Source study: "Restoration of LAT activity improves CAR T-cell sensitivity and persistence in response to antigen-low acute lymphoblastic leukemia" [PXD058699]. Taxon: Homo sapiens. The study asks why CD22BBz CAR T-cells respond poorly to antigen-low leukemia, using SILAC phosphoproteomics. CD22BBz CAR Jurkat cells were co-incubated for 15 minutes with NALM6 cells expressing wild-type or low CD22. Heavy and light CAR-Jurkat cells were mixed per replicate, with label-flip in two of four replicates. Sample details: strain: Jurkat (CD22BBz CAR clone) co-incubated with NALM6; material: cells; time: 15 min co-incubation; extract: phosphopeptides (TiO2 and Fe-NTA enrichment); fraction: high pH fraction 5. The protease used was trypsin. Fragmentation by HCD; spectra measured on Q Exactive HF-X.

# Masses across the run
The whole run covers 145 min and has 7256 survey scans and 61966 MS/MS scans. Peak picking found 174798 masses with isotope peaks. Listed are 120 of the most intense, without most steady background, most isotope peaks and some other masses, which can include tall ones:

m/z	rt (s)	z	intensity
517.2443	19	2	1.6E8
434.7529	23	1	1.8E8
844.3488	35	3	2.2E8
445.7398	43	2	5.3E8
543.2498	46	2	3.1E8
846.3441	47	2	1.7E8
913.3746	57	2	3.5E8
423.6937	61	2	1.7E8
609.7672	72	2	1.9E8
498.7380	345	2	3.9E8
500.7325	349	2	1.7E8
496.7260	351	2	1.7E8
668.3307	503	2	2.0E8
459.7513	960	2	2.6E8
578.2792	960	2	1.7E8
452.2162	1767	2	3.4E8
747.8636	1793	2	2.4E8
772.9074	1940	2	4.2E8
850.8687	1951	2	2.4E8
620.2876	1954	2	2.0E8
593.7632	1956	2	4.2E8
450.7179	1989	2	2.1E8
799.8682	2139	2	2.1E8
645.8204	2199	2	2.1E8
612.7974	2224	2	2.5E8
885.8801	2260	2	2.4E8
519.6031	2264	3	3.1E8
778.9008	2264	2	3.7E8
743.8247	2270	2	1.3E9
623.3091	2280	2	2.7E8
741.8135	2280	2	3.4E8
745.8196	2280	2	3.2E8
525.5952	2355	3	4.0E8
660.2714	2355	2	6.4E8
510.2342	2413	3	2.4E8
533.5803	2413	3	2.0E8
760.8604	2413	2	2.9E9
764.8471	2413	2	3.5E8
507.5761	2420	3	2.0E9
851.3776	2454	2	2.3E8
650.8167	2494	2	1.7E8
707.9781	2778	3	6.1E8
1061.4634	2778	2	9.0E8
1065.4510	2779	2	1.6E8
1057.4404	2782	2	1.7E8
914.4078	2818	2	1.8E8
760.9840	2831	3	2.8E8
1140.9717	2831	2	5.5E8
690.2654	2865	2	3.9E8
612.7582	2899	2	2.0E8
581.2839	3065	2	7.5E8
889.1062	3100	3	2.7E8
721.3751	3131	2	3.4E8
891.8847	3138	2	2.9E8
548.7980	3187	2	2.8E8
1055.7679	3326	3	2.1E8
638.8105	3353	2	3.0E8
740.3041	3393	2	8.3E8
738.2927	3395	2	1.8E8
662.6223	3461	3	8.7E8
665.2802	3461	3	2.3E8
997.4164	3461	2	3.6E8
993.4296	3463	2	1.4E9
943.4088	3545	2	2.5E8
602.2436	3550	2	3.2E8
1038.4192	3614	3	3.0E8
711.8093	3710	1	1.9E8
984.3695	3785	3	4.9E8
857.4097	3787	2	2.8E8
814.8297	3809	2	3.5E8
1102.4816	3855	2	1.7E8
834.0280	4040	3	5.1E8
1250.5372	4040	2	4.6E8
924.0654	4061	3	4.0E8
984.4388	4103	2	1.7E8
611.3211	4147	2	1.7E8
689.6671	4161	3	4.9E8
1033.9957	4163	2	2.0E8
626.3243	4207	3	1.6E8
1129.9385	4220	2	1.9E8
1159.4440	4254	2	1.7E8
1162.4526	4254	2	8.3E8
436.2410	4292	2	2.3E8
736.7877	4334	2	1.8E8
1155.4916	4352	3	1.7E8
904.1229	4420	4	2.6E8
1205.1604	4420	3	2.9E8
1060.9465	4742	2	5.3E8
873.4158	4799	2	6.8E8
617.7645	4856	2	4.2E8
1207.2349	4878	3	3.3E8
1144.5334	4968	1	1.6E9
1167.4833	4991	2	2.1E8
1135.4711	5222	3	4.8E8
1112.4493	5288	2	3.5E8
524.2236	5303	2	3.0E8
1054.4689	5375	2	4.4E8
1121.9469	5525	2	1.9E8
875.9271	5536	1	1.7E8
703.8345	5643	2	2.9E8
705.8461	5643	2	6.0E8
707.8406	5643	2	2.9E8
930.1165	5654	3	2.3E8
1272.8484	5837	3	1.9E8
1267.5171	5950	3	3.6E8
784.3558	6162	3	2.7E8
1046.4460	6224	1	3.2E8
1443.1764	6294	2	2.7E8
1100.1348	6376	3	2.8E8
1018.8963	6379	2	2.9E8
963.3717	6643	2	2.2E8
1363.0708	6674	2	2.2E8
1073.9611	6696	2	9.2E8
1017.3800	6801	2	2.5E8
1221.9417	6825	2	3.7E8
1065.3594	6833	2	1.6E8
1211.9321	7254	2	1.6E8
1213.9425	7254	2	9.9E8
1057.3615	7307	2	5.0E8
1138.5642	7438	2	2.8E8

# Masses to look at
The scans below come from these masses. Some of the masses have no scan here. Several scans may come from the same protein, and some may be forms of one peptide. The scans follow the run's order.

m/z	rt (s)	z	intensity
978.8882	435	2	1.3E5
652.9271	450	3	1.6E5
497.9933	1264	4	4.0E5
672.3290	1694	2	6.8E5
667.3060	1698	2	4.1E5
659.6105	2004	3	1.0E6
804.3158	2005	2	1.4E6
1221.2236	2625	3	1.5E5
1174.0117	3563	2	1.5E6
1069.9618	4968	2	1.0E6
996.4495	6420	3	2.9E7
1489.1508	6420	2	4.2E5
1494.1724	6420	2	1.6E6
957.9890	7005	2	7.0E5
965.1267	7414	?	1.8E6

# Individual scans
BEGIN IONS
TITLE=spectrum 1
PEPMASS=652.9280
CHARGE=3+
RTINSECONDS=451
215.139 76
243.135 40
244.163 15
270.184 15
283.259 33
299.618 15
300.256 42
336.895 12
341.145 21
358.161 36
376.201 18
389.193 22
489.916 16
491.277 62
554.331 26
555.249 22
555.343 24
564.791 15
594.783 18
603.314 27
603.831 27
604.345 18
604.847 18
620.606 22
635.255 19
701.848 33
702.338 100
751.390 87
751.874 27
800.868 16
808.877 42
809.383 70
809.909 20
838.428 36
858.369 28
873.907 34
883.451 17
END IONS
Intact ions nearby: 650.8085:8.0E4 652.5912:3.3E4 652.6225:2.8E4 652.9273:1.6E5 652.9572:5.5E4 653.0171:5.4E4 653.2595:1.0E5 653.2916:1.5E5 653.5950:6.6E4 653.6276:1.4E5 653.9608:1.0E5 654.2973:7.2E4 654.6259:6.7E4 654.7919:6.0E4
Annotation:
| m/z | ion |
|---|---|
| 270.184 | b2+ |
| 341.145 | internal-PNE |
| 376.201 | y6++ |
| 491.277 | y4+ |
| 555.249 | y9-H2O++ |
| 635.255 | b5-H3PO4+ |
| 751.390 | y6+ |
| 838.428 | y7+ |
ID: HK(+4.03)S(+79.97)ES(+79.97)PC(+57.02)ESPYPNEK(+4.03), 85% / something unlisted, 15%

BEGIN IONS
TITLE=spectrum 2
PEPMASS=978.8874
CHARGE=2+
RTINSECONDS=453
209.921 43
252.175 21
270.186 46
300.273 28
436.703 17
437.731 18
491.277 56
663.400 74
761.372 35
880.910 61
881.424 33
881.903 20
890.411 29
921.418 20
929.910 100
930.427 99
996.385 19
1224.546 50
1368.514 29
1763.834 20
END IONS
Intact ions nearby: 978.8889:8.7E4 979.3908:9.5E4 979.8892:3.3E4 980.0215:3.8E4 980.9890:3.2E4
Annotation:
| m/z | ion |
|---|---|
| 252.175 | b2-H2O+ |
| 270.186 | b2+ |
| 491.277 | y4+ |
| 929.910 | parent-H3PO4++ |
| 1224.546 | y10+ |
| 1368.514 | b11-H3PO4+ |
ID: HK(+4.03)S(+79.97)ES(+79.97)PC(+57.02)ESPYPNEK(+4.03), 55% / something unlisted, 45%

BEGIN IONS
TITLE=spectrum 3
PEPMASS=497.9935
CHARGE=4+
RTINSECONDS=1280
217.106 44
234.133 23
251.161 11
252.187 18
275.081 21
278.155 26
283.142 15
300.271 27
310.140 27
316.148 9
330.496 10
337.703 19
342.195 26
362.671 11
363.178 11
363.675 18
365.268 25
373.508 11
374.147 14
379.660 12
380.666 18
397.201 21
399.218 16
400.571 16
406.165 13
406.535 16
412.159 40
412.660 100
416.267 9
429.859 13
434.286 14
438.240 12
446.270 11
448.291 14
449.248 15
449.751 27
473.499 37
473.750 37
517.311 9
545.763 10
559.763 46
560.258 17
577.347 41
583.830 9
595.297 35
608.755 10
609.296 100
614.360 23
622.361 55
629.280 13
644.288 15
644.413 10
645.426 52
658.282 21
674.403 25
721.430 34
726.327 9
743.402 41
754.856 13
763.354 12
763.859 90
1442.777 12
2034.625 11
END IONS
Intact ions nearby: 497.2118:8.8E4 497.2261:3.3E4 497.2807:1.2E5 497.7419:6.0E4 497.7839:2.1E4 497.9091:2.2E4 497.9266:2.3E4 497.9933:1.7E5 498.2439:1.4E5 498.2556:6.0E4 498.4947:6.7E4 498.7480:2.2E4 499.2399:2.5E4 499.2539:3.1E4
Annotation:
| m/z | ion |
|---|---|
| 252.187 | y2+ |
| 278.155 | b2+ |
| 310.140 | internal-PPD |
| 337.703 | y6++ |
| 365.268 | y3+ |
| 397.201 | b3-H2O+ |
| 406.165 | b9+++ |
| 473.499 | parent-H3PO4++++ |
| 473.750 | parent-H3PO4++++ iso1 |
| 559.763 | b9-H3PO4++ |
| 577.347 | y5+ |
| 608.755 | b9++ |
| 609.296 | b10-H3PO4++ |
| 658.282 | b10++ |
| 674.403 | y6+ |
| 763.859 | b13-H3PO4++ |
ID: R(+6.02)DHS(+79.97)NNDR(+6.02)EVPPDLTK(+4.03), 85% / something unlisted, 15%

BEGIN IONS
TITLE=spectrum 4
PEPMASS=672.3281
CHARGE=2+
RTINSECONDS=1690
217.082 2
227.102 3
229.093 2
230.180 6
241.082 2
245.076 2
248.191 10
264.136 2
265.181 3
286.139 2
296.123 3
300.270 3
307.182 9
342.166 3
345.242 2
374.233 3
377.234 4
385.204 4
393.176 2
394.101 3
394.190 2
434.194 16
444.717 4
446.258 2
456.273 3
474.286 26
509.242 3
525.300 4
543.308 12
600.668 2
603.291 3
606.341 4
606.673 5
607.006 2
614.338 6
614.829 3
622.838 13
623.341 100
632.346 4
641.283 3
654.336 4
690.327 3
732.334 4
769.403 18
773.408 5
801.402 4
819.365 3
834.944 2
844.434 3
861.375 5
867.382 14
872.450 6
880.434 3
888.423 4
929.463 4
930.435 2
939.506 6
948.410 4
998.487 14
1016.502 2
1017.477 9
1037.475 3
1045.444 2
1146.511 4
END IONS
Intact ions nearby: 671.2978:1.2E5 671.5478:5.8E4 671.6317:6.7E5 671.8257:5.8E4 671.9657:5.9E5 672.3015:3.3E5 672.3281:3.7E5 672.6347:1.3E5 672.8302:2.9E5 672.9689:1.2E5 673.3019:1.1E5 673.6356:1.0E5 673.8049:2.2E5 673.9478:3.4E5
Annotation:
| m/z | ion |
|---|---|
| 230.180 | y2-H2O+ |
| 248.191 | y2+ |
| 307.182 | b3+ |
| 374.233 | y4-H3PO4+ |
| 623.341 | parent-H3PO4++ |
| 801.402 | b8+ |
| 872.450 | b9+ |
| 929.463 | b10+ |
| 939.506 | y10-H3PO4+ |
| 998.487 | b11-H3PO4+ |
| 1037.475 | y10+ |
ID: GSR(+6.02)PGPGWAGS(+79.97)PK(+4.03), 65% / something unlisted, 35%

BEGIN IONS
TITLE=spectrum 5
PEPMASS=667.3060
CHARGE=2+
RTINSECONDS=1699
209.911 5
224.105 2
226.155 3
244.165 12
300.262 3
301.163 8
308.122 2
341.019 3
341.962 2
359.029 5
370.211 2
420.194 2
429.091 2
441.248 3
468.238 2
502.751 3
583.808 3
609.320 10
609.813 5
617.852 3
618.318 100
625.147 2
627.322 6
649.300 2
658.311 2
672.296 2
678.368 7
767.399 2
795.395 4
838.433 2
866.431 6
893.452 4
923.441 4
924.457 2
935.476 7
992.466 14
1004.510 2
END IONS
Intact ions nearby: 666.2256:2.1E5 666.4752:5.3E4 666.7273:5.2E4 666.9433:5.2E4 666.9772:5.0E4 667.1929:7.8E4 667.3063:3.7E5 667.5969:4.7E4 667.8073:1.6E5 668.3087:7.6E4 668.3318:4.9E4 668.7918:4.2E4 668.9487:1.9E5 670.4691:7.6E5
Annotation:
| m/z | ion |
|---|---|
| 226.155 | y2-H2O+ |
| 244.165 | y2+ |
| 301.163 | b3+ |
| 370.211 | y4-H3PO4+ |
| 441.248 | y5-H3PO4+ |
| 468.238 | y10-H3PO4++ |
| 609.320 | b7+ |
| 618.318 | parent-H3PO4++ |
| 627.322 | y6-H3PO4+ |
| 658.311 | parent-H2O++ |
| 767.399 | a8+ |
| 795.395 | b8+ |
| 838.433 | y9-H3PO4+ |
| 866.431 | b9+ |
| 923.441 | b10+ |
| 935.476 | y10-H3PO4+ |
| 992.466 | b11-H3PO4+ |
ID: GSRPGPGWAGS(+79.97)PK, 99%

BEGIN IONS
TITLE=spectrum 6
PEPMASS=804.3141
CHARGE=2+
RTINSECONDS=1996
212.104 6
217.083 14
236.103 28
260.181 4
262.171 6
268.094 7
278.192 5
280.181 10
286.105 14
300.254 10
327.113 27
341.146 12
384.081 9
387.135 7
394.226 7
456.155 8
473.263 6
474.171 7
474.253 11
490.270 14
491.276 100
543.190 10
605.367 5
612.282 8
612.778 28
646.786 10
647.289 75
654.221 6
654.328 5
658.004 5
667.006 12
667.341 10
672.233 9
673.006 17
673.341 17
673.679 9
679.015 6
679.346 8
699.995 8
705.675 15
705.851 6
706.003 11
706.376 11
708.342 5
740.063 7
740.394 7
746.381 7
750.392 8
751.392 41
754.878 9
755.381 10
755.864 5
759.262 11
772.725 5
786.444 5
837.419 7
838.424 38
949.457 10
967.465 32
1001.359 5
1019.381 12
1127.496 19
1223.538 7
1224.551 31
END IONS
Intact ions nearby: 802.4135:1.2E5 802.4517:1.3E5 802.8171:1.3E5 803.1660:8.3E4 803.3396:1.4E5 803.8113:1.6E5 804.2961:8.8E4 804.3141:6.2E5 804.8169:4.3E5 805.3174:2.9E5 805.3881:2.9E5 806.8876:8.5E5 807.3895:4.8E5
Compared with scan 1, the neutral mass is about 349.15 Da lighter. Recurring here: scan 1's y4+, y6+ and y7+.
Annotation:
| m/z | ion |
|---|---|
| 212.104 | internal-PN |
| 217.083 | b2+ |
| 262.171 | y2-H2O+ |
| 280.181 | y2+ |
| 286.105 | b3-H3PO4+ |
| 341.146 | internal-PNE |
| 384.081 | b3+ |
| 387.135 | internal-PC(+57.02)E |
| 394.226 | y3+ |
| 473.263 | y4-H2O+ |
| 474.253 | y4-NH3+ |
| 491.276 | y4+ |
| 543.190 | b5-H3PO4+ |
| 612.778 | y10++ |
| 647.289 | y11-H3PO4++ |
| 672.233 | b6-H3PO4+ |
| 751.392 | y6+ |
| 759.262 | b7-H3PO4+ |
| 838.424 | y7+ |
| 949.457 | y8-H2O+ |
| 967.465 | y8+ |
| 1019.381 | b9-H3PO4+ |
| 1127.496 | y9+ |
| 1224.551 | y10+ |
ID: SES(+79.97)PC(+57.02)ESPYPNEK(+4.03), 99%

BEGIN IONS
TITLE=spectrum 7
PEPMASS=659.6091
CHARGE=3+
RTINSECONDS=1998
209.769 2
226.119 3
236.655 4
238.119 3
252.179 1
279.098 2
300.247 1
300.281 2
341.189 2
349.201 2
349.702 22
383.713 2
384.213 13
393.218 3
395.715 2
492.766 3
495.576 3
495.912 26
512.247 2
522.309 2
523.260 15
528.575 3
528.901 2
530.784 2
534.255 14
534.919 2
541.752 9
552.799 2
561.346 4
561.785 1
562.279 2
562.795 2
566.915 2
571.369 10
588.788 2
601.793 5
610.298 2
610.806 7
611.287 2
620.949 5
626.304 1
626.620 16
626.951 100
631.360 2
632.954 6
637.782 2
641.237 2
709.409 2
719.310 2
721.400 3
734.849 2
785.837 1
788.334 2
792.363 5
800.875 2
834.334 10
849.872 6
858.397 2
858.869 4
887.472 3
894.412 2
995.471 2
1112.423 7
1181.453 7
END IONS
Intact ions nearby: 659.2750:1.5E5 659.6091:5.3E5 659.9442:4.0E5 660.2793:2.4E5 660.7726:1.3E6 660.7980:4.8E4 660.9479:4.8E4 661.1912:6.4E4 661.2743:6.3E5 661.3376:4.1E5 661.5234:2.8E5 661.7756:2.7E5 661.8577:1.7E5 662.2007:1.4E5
Annotation:
| m/z | ion |
|---|---|
| 236.655 | y3++ |
| 279.098 | b2+ |
| 341.189 | y5-NH3++ |
| 349.702 | y5++ |
| 384.213 | y6-H3PO4++ |
| 523.260 | y8-H3PO4++ |
| 528.575 | y11+++ |
| 566.915 | y12+++ |
| 626.951 | parent-H3PO4+++ |
| 719.310 | b5+ |
| 792.363 | y11++ |
| 800.875 | y12-H3PO4++ |
| 834.334 | b6+ |
| 849.872 | y12++ |
| 858.397 | y13-H3PO4++ |
| 1112.423 | b8+ |
| 1181.453 | b9-H3PO4+ |
ID: YDDYR(+6.02)DYDS(+79.97)PER(+6.02)ER(+6.02), 99%

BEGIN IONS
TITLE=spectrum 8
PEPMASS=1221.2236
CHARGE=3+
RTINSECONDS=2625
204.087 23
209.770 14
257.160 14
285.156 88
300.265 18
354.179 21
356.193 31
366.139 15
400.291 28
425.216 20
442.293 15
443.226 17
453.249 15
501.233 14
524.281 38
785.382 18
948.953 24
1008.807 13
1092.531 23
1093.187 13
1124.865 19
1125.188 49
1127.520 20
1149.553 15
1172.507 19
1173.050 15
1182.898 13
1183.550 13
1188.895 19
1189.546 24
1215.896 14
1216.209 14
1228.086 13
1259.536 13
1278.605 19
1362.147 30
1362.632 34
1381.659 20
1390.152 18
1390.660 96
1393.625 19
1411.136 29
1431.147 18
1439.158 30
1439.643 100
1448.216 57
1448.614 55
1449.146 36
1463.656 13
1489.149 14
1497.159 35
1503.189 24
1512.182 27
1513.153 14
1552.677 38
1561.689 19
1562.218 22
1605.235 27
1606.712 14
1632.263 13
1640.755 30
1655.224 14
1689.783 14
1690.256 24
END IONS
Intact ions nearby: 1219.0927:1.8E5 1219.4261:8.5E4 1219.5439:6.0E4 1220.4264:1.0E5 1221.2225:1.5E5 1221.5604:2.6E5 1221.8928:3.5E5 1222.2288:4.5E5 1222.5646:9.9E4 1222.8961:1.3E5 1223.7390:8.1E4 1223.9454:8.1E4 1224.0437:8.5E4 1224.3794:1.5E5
Annotation:
| m/z | ion |
|---|---|
| 257.160 | a3+ |
| 285.156 | b3+ |
| 356.193 | b4+ |
| 400.291 | y3+ |
| 425.216 | b5-H2O+ |
| 443.226 | b5+ |
| 524.281 | b6-H2O+ |
| 948.953 | y18-H3PO4++ |
| 1092.531 | y21-H3PO4++ |
| 1149.553 | y10+ |
| 1228.086 | y24-H3PO4++ |
| 1278.605 | y11+ |
| 1362.147 | y28-H3PO4++ |
| 1362.632 | b16-H2O+ |
| 1390.660 | y29-H3PO4++ |
| 1393.625 | y12+ |
| 1411.136 | y28++ |
| 1439.643 | y29++ |
ID: NAVASVQNGPGGGPSSSSIGSASK(+4.03)S(+79.97)DESSTEETDK(+4.03)SR(+6.02), 30% / NAVASVQNGPGGGPSSSSIGSAS(+79.97)K(+4.03)SDESSTEETDK(+4.03)SR(+6.02), 30% / NAVASVQNGPGGGPSSSSIGS(+79.97)ASK(+4.03)SDESSTEETDK(+4.03)SR(+6.02), 25% / something unlisted, 15%

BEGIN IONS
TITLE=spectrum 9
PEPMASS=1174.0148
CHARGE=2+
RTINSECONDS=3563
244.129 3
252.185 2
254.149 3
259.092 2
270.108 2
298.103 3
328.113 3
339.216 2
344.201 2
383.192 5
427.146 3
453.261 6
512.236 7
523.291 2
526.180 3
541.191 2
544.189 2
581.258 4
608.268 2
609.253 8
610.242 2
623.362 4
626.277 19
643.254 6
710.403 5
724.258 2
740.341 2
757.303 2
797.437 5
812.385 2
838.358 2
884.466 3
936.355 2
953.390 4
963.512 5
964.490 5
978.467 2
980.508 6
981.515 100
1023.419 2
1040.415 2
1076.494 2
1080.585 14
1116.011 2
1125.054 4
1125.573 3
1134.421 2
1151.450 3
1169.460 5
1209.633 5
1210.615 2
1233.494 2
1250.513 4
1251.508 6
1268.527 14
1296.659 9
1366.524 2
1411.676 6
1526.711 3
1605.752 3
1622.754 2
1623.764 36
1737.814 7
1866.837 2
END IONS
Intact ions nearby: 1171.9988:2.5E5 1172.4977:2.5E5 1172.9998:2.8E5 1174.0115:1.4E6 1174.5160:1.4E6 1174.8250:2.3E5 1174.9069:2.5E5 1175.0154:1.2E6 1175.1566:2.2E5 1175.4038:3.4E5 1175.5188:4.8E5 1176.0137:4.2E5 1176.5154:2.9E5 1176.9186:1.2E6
Annotation:
| m/z | ion |
|---|---|
| 252.185 | y2+ |
| 254.149 | b3-H3PO4+ |
| 259.092 | internal-EE |
| 328.113 | internal-PDD |
| 339.216 | y3+ |
| 383.192 | b4-H3PO4+ |
| 453.261 | y4+ |
| 512.236 | b5-H3PO4+ |
| 544.189 | internal-PDDSE |
| 623.362 | y6+ |
| 626.277 | b6-H3PO4+ |
| 643.254 | internal-PDDSEV |
| 710.403 | y7+ |
| 724.258 | b6+ |
| 797.437 | y8+ |
| 812.385 | y16++ |
| 838.358 | b8-H3PO4+ |
| 884.466 | y9+ |
| 953.390 | b9-H3PO4+ |
| 963.512 | y10-H2O+ |
| 964.490 | y10-NH3+ |
| 981.515 | y10+ |
| 1040.415 | b10-H3PO4+ |
| 1080.585 | y11+ |
| 1169.460 | b11-H3PO4+ |
| 1209.633 | y12+ |
| 1268.527 | b12-H3PO4+ |
| 1296.659 | y13+ |
| 1366.524 | b12+ |
| 1411.676 | y14+ |
| 1526.711 | y15+ |
| 1605.752 | y16-H2O+ |
| 1623.764 | y16+ |
| 1737.814 | y17+ |
| 1866.837 | y18+ |
ID: LS(+79.97)AEENPDDSEVPSSSGINSTK(+4.03), 99%

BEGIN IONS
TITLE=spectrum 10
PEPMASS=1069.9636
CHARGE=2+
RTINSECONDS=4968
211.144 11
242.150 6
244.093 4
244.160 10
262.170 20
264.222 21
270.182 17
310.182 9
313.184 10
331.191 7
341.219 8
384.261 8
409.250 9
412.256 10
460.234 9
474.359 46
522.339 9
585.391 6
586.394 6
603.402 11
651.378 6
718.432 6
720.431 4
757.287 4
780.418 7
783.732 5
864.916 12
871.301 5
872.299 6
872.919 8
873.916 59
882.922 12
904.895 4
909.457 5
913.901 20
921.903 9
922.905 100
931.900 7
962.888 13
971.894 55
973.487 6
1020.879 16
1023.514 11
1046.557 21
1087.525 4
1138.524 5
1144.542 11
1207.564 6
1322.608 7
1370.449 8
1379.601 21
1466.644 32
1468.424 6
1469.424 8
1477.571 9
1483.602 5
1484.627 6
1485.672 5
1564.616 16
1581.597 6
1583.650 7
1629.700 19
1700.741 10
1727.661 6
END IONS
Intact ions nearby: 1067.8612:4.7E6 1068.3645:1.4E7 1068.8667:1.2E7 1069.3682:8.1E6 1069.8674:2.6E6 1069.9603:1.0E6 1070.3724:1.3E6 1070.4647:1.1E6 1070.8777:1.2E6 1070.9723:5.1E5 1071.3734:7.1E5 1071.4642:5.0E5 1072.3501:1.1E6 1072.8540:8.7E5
Annotation:
| m/z | ion |
|---|---|
| 242.150 | internal-VAA |
| 270.182 | b3+ |
| 310.182 | y2+ |
| 341.219 | b4+ |
| 384.261 | a5+ |
| 409.250 | y3+ |
| 412.256 | b5+ |
| 522.339 | y4+ |
| 651.378 | y5+ |
| 780.418 | y6+ |
| 909.457 | y7+ |
| 1023.514 | y8+ |
| 1138.524 | y9+ |
| 1207.564 | y10-H3PO4+ |
| 1379.601 | y12-H3PO4+ |
| 1466.644 | y13-H3PO4+ |
| 1477.571 | y12+ |
| 1564.616 | y13+ |
| 1629.700 | y14-H3PO4+ |
| 1700.741 | y15-H3PO4+ |
| 1727.661 | y14+ |
ID: GLVAAYSGDS(+79.97)DNEEELVER(+6.02), 99%

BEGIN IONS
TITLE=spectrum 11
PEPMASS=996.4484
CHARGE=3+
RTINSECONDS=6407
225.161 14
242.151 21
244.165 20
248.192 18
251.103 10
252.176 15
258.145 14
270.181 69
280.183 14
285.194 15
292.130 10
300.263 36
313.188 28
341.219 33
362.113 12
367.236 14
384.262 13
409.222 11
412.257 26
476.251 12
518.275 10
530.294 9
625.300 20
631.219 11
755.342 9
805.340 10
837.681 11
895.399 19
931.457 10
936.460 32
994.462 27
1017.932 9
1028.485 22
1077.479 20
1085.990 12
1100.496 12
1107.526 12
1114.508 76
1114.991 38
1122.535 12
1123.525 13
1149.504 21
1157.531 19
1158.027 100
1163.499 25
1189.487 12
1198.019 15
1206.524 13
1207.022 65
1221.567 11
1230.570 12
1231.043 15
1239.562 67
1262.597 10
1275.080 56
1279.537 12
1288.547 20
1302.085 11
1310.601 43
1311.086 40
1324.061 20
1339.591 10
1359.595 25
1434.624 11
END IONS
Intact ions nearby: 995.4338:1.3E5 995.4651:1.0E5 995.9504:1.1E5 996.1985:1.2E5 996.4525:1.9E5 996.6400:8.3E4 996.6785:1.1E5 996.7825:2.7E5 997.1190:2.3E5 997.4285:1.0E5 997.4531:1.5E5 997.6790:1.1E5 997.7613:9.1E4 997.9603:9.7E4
Relative to scan 10, this peptide measures about 848.41 Da heavier. Recurring here: scan 10's b3+, b4+ and b5+.
Annotation:
| m/z | ion |
|---|---|
| 242.151 | internal-VAA |
| 251.103 | internal-YS |
| 270.181 | b3+ |
| 280.183 | y2+ |
| 341.219 | b4+ |
| 384.262 | a5+ |
| 409.222 | y3+ |
| 412.257 | b5+ |
| 625.300 | y5+ |
| 936.460 | y15++ |
| 1028.485 | y17-H3PO4++ |
| 1077.479 | y17++ |
| 1085.990 | y18-H3PO4++ |
| 1114.508 | y19-H3PO4++ |
| 1158.027 | y20-H3PO4++ |
| 1163.499 | y19++ |
| 1198.019 | y20-H2O++ |
| 1207.022 | y20++ |
| 1239.562 | y21-H3PO4++ |
| 1275.080 | y22-H3PO4++ |
| 1279.537 | y21-H2O++ |
| 1288.547 | y21++ |
| 1310.601 | y23-H3PO4++ |
| 1324.061 | y22++ |
| 1359.595 | y23++ |
ID: GLVAAYSGDS(+79.97)DNEEELVER(+6.02)LESEEEK(+4.03), 85% / something unlisted, 15%

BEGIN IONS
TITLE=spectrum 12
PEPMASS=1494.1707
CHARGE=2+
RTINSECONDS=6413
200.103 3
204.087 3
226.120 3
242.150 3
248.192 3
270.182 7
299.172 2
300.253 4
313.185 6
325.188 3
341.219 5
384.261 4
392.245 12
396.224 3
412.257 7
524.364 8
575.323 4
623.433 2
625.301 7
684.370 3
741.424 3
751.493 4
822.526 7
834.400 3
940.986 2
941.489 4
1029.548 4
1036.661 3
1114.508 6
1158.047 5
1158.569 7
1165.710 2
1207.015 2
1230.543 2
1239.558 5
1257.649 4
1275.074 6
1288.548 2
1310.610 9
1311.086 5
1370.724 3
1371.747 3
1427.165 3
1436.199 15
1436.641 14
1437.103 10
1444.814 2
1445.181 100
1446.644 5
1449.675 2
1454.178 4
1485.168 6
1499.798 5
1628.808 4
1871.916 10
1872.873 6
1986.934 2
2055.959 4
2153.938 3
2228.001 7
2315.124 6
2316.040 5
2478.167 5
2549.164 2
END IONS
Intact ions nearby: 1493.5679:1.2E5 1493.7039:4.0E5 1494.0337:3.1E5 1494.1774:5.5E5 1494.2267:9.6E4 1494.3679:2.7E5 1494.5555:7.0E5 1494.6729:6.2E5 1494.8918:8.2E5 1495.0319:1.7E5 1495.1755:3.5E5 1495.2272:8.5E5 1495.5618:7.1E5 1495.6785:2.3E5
The same neutral mass as scan 11, at another charge and at about the same time. The peaks in common include that scan's b3+, b4+, b5+, y5+, y20++ and y21++.
Annotation:
| m/z | ion |
|---|---|
| 242.150 | internal-VAA |
| 270.182 | b3+ |
| 341.219 | b4+ |
| 384.261 | a5+ |
| 412.257 | b5+ |
| 575.323 | b6+ |
| 625.301 | y5+ |
| 834.400 | b9+ |
| 1029.548 | y8+ |
| 1114.508 | y19-H3PO4++ |
| 1207.015 | y20++ |
| 1239.558 | y21-H3PO4++ |
| 1257.649 | y10+ |
| 1275.074 | y22-H3PO4++ |
| 1288.548 | y21++ |
| 1310.610 | y23-H3PO4++ |
| 1445.181 | parent-H3PO4++ |
| 1485.168 | parent-H2O++ |
| 1499.798 | y12+ |
| 1871.916 | y15+ |
| 1986.934 | y16+ |
| 2055.959 | y17-H3PO4+ |
| 2153.938 | y17+ |
| 2228.001 | y19-H3PO4+ |
| 2549.164 | y22-H3PO4+ |
ID: GLVAAYSGDS(+79.97)DNEEELVER(+6.02)LESEEEK(+4.03), 99%

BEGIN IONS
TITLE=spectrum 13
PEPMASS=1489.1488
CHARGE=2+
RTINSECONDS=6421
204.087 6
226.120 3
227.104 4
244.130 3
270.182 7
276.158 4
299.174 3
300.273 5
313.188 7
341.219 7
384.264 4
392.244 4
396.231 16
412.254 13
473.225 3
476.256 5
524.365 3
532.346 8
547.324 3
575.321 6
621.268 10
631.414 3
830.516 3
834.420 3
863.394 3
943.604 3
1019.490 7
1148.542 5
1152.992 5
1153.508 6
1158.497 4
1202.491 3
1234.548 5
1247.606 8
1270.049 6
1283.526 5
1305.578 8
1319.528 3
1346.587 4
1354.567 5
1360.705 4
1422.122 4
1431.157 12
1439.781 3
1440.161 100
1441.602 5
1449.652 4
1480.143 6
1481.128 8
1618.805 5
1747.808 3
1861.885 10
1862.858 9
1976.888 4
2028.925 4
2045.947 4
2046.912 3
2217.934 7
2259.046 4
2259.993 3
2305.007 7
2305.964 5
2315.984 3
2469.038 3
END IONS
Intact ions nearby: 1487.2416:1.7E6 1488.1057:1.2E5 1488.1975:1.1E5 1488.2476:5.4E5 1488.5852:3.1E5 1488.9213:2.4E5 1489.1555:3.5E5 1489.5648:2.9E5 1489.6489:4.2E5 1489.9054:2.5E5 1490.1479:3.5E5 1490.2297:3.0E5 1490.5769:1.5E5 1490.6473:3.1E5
Compared with scan 11, the neutral mass is about 10.04 Da lighter. Recurring here: scan 11's b3+, b4+ and b5+. Shifted by that mass, divided by the ion's charge: that scan's y21++ to 1283.526, y23++ to 1354.567.
Annotation:
| m/z | ion |
|---|---|
| 270.182 | b3+ |
| 276.158 | y2+ |
| 341.219 | b4+ |
| 384.264 | a5+ |
| 412.254 | b5+ |
| 547.324 | a6+ |
| 575.321 | b6+ |
| 621.268 | y5+ |
| 863.394 | y7+ |
| 1019.490 | y8+ |
| 1148.542 | y9+ |
| 1152.992 | y20-H3PO4++ |
| 1234.548 | y21-H3PO4++ |
| 1247.606 | y10+ |
| 1270.049 | y22-H3PO4++ |
| 1283.526 | y21++ |
| 1305.578 | y23-H3PO4++ |
| 1354.567 | y23++ |
| 1360.705 | y11+ |
| 1440.161 | parent-H3PO4++ |
| 1480.143 | parent-H2O++ |
| 1618.805 | y13+ |
| 1747.808 | y14+ |
| 1861.885 | y15+ |
| 1976.888 | y16+ |
| 2045.947 | y17-H3PO4+ |
| 2217.934 | y19-H3PO4+ |
| 2259.046 | b21-H3PO4+ |
| 2305.007 | y20-H3PO4+ |
| 2315.984 | y19+ |
ID: GLVAAYSGDS(+79.97)DNEEELVERLESEEEK, 50% / GLVAAYS(+79.97)GDSDNEEELVERLESEEEK, 45%

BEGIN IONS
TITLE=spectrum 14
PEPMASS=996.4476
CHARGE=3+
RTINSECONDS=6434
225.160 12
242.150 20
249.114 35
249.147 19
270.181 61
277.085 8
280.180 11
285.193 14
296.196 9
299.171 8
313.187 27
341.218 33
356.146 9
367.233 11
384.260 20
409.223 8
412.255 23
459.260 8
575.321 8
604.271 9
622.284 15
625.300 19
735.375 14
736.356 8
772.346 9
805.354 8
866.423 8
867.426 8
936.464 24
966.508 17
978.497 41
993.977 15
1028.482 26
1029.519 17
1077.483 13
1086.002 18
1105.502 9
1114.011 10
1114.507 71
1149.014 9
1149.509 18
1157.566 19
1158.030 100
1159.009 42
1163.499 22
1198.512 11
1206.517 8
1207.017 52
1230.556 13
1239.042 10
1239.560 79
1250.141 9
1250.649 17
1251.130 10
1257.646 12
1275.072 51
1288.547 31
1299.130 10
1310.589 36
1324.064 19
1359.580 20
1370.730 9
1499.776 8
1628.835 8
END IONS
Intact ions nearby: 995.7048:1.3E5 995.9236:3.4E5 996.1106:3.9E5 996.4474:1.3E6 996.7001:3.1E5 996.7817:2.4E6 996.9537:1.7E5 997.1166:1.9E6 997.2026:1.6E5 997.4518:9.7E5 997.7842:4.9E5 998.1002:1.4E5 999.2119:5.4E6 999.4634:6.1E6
Same precursor as scan 11 and at about the same time. Shared peaks include scan 11's y5+, y15++, y17++, y19++, y20++, y21++, y22++ and y23++.
Annotation:
| m/z | ion |
|---|---|
| 242.150 | internal-VAA |
| 270.181 | b3+ |
| 280.180 | y2+ |
| 341.218 | b4+ |
| 384.260 | a5+ |
| 409.223 | y3+ |
| 412.255 | b5+ |
| 575.321 | b6+ |
| 625.300 | y5+ |
| 867.426 | y7+ |
| 936.464 | y15++ |
| 993.977 | y16++ |
| 1028.482 | y17-H3PO4++ |
| 1077.483 | y17++ |
| 1086.002 | y18-H3PO4++ |
| 1114.507 | y19-H3PO4++ |
| 1158.030 | y20-H3PO4++ |
| 1163.499 | y19++ |
| 1198.512 | y20-NH3++ |
| 1207.017 | y20++ |
| 1239.560 | y21-H3PO4++ |
| 1257.646 | y10+ |
| 1275.072 | y22-H3PO4++ |
| 1288.547 | y21++ |
| 1310.589 | y23-H3PO4++ |
| 1324.064 | y22++ |
| 1359.580 | y23++ |
| 1370.730 | y11+ |
| 1499.776 | y12+ |
| 1628.835 | y13+ |
ID: GLVAAYSGDS(+79.97)DNEEELVER(+6.02)LESEEEK(+4.03), 99%

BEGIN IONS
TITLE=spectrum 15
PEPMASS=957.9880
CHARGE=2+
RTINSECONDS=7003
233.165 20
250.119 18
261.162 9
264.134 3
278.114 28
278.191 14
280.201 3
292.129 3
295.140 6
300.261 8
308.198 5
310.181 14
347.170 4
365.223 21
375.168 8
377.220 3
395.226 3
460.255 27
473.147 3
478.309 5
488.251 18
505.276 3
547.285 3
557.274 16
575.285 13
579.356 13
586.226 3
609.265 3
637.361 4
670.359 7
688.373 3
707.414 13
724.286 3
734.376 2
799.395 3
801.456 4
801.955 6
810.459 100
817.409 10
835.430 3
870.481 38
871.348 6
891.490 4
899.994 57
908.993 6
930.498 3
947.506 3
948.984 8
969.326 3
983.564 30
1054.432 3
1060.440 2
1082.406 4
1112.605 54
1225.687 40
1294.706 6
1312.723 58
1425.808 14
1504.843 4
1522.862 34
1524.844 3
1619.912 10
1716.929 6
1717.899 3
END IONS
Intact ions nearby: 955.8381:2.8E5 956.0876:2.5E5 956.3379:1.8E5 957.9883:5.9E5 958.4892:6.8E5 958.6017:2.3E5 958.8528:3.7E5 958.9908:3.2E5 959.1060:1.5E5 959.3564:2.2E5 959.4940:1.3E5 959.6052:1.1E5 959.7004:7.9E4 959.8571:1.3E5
Annotation:
| m/z | ion |
|---|---|
| 261.162 | y2-NH3+ |
| 264.134 | internal-YQ-CO |
| 278.191 | y2+ |
| 292.129 | internal-YQ |
| 295.140 | b3-H3PO4+ |
| 308.198 | internal-PPL |
| 365.223 | y3+ |
| 395.226 | internal-PPLS |
| 473.147 | b4-NH3+ |
| 478.309 | y4+ |
| 505.276 | b5-H3PO4+ |
| 579.356 | y5+ |
| 586.226 | b5-NH3+ |
| 637.361 | internal-PPLSLE |
| 707.414 | y6+ |
| 801.456 | y14-H2O++ |
| 801.955 | y14-NH3++ |
| 810.459 | y14++ |
| 870.481 | y7+ |
| 908.993 | parent-H3PO4++ |
| 948.984 | parent-H2O++ |
| 983.564 | y8+ |
| 1112.605 | y9+ |
| 1225.687 | y10+ |
| 1294.706 | y11-H2O+ |
| 1312.723 | y11+ |
| 1425.808 | y12+ |
| 1504.843 | y13-H2O+ |
| 1522.862 | y13+ |
| 1619.912 | y14+ |
ID: QS(+79.97)PPLSLEIYQTLSPR(+6.02), 99%

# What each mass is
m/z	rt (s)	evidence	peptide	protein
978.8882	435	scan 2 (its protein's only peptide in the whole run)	HK(+4.03)S(+79.97)ES(+79.97)PC(+57.02)ESPYPNEK(+4.03) (uncertain)	THOC2, if the peptide is right (rests on one peptide)
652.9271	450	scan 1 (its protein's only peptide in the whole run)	HK(+4.03)S(+79.97)ES(+79.97)PC(+57.02)ESPYPNEK(+4.03)	THOC2 (rests on one peptide)
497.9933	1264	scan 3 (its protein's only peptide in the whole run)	R(+6.02)DHS(+79.97)NNDR(+6.02)EVPPDLTK(+4.03)	THOC2 (rests on one peptide)
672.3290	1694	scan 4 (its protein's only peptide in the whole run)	GSR(+6.02)PGPGWAGS(+79.97)PK(+4.03) (uncertain)	FAM193B, if the peptide is right (rests on one peptide)
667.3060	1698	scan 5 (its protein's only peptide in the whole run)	GSRPGPGWAGS(+79.97)PK	FAM193B (rests on one peptide)
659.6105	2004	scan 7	YDDYR(+6.02)DYDS(+79.97)PER(+6.02)ER(+6.02)	RBM5
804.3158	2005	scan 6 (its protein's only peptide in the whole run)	SES(+79.97)PC(+57.02)ESPYPNEK(+4.03)	THOC2 (rests on one peptide)
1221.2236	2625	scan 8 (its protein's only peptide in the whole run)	NAVASVQNGPGGGPSSSSIGSASK(+4.03)S(+79.97)DESSTEETDK(+4.03)SR(+6.02) (site uncertain)	THOC2 (rests on one peptide)
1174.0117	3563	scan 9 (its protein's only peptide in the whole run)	LS(+79.97)AEENPDDSEVPSSSGINSTK(+4.03)	GTF3C3 (rests on one peptide)
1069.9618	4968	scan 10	GLVAAYSGDS(+79.97)DNEEELVER(+6.02)	RBM5
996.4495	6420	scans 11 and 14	GLVAAYSGDS(+79.97)DNEEELVER(+6.02)LESEEEK(+4.03)	RBM5
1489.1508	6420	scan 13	GLVAAYSGDS(+79.97)DNEEELVERLESEEEK (site uncertain)	RBM5
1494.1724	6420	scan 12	GLVAAYSGDS(+79.97)DNEEELVER(+6.02)LESEEEK(+4.03)	RBM5
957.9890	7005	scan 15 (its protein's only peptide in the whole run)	QS(+79.97)PPLSLEIYQTLSPR(+6.02)	STIM2 (rests on one peptide)
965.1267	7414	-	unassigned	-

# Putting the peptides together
- Scans 1, 3, 6 and 8: 4 peptides of THO complex subunit 2 (THOC2, Q8NI27). These scans cover residues 1195-1231, 1483-1498 and 1512-1526 of its 1593 residues. Scan 2 may belong here too.
- Scans 7, 10, 11, 12, 13 and 14: 3 peptides of RNA-binding protein 5 (RBM5, P52756). These scans cover residues 51-64 and 615-640 of its 815 residues.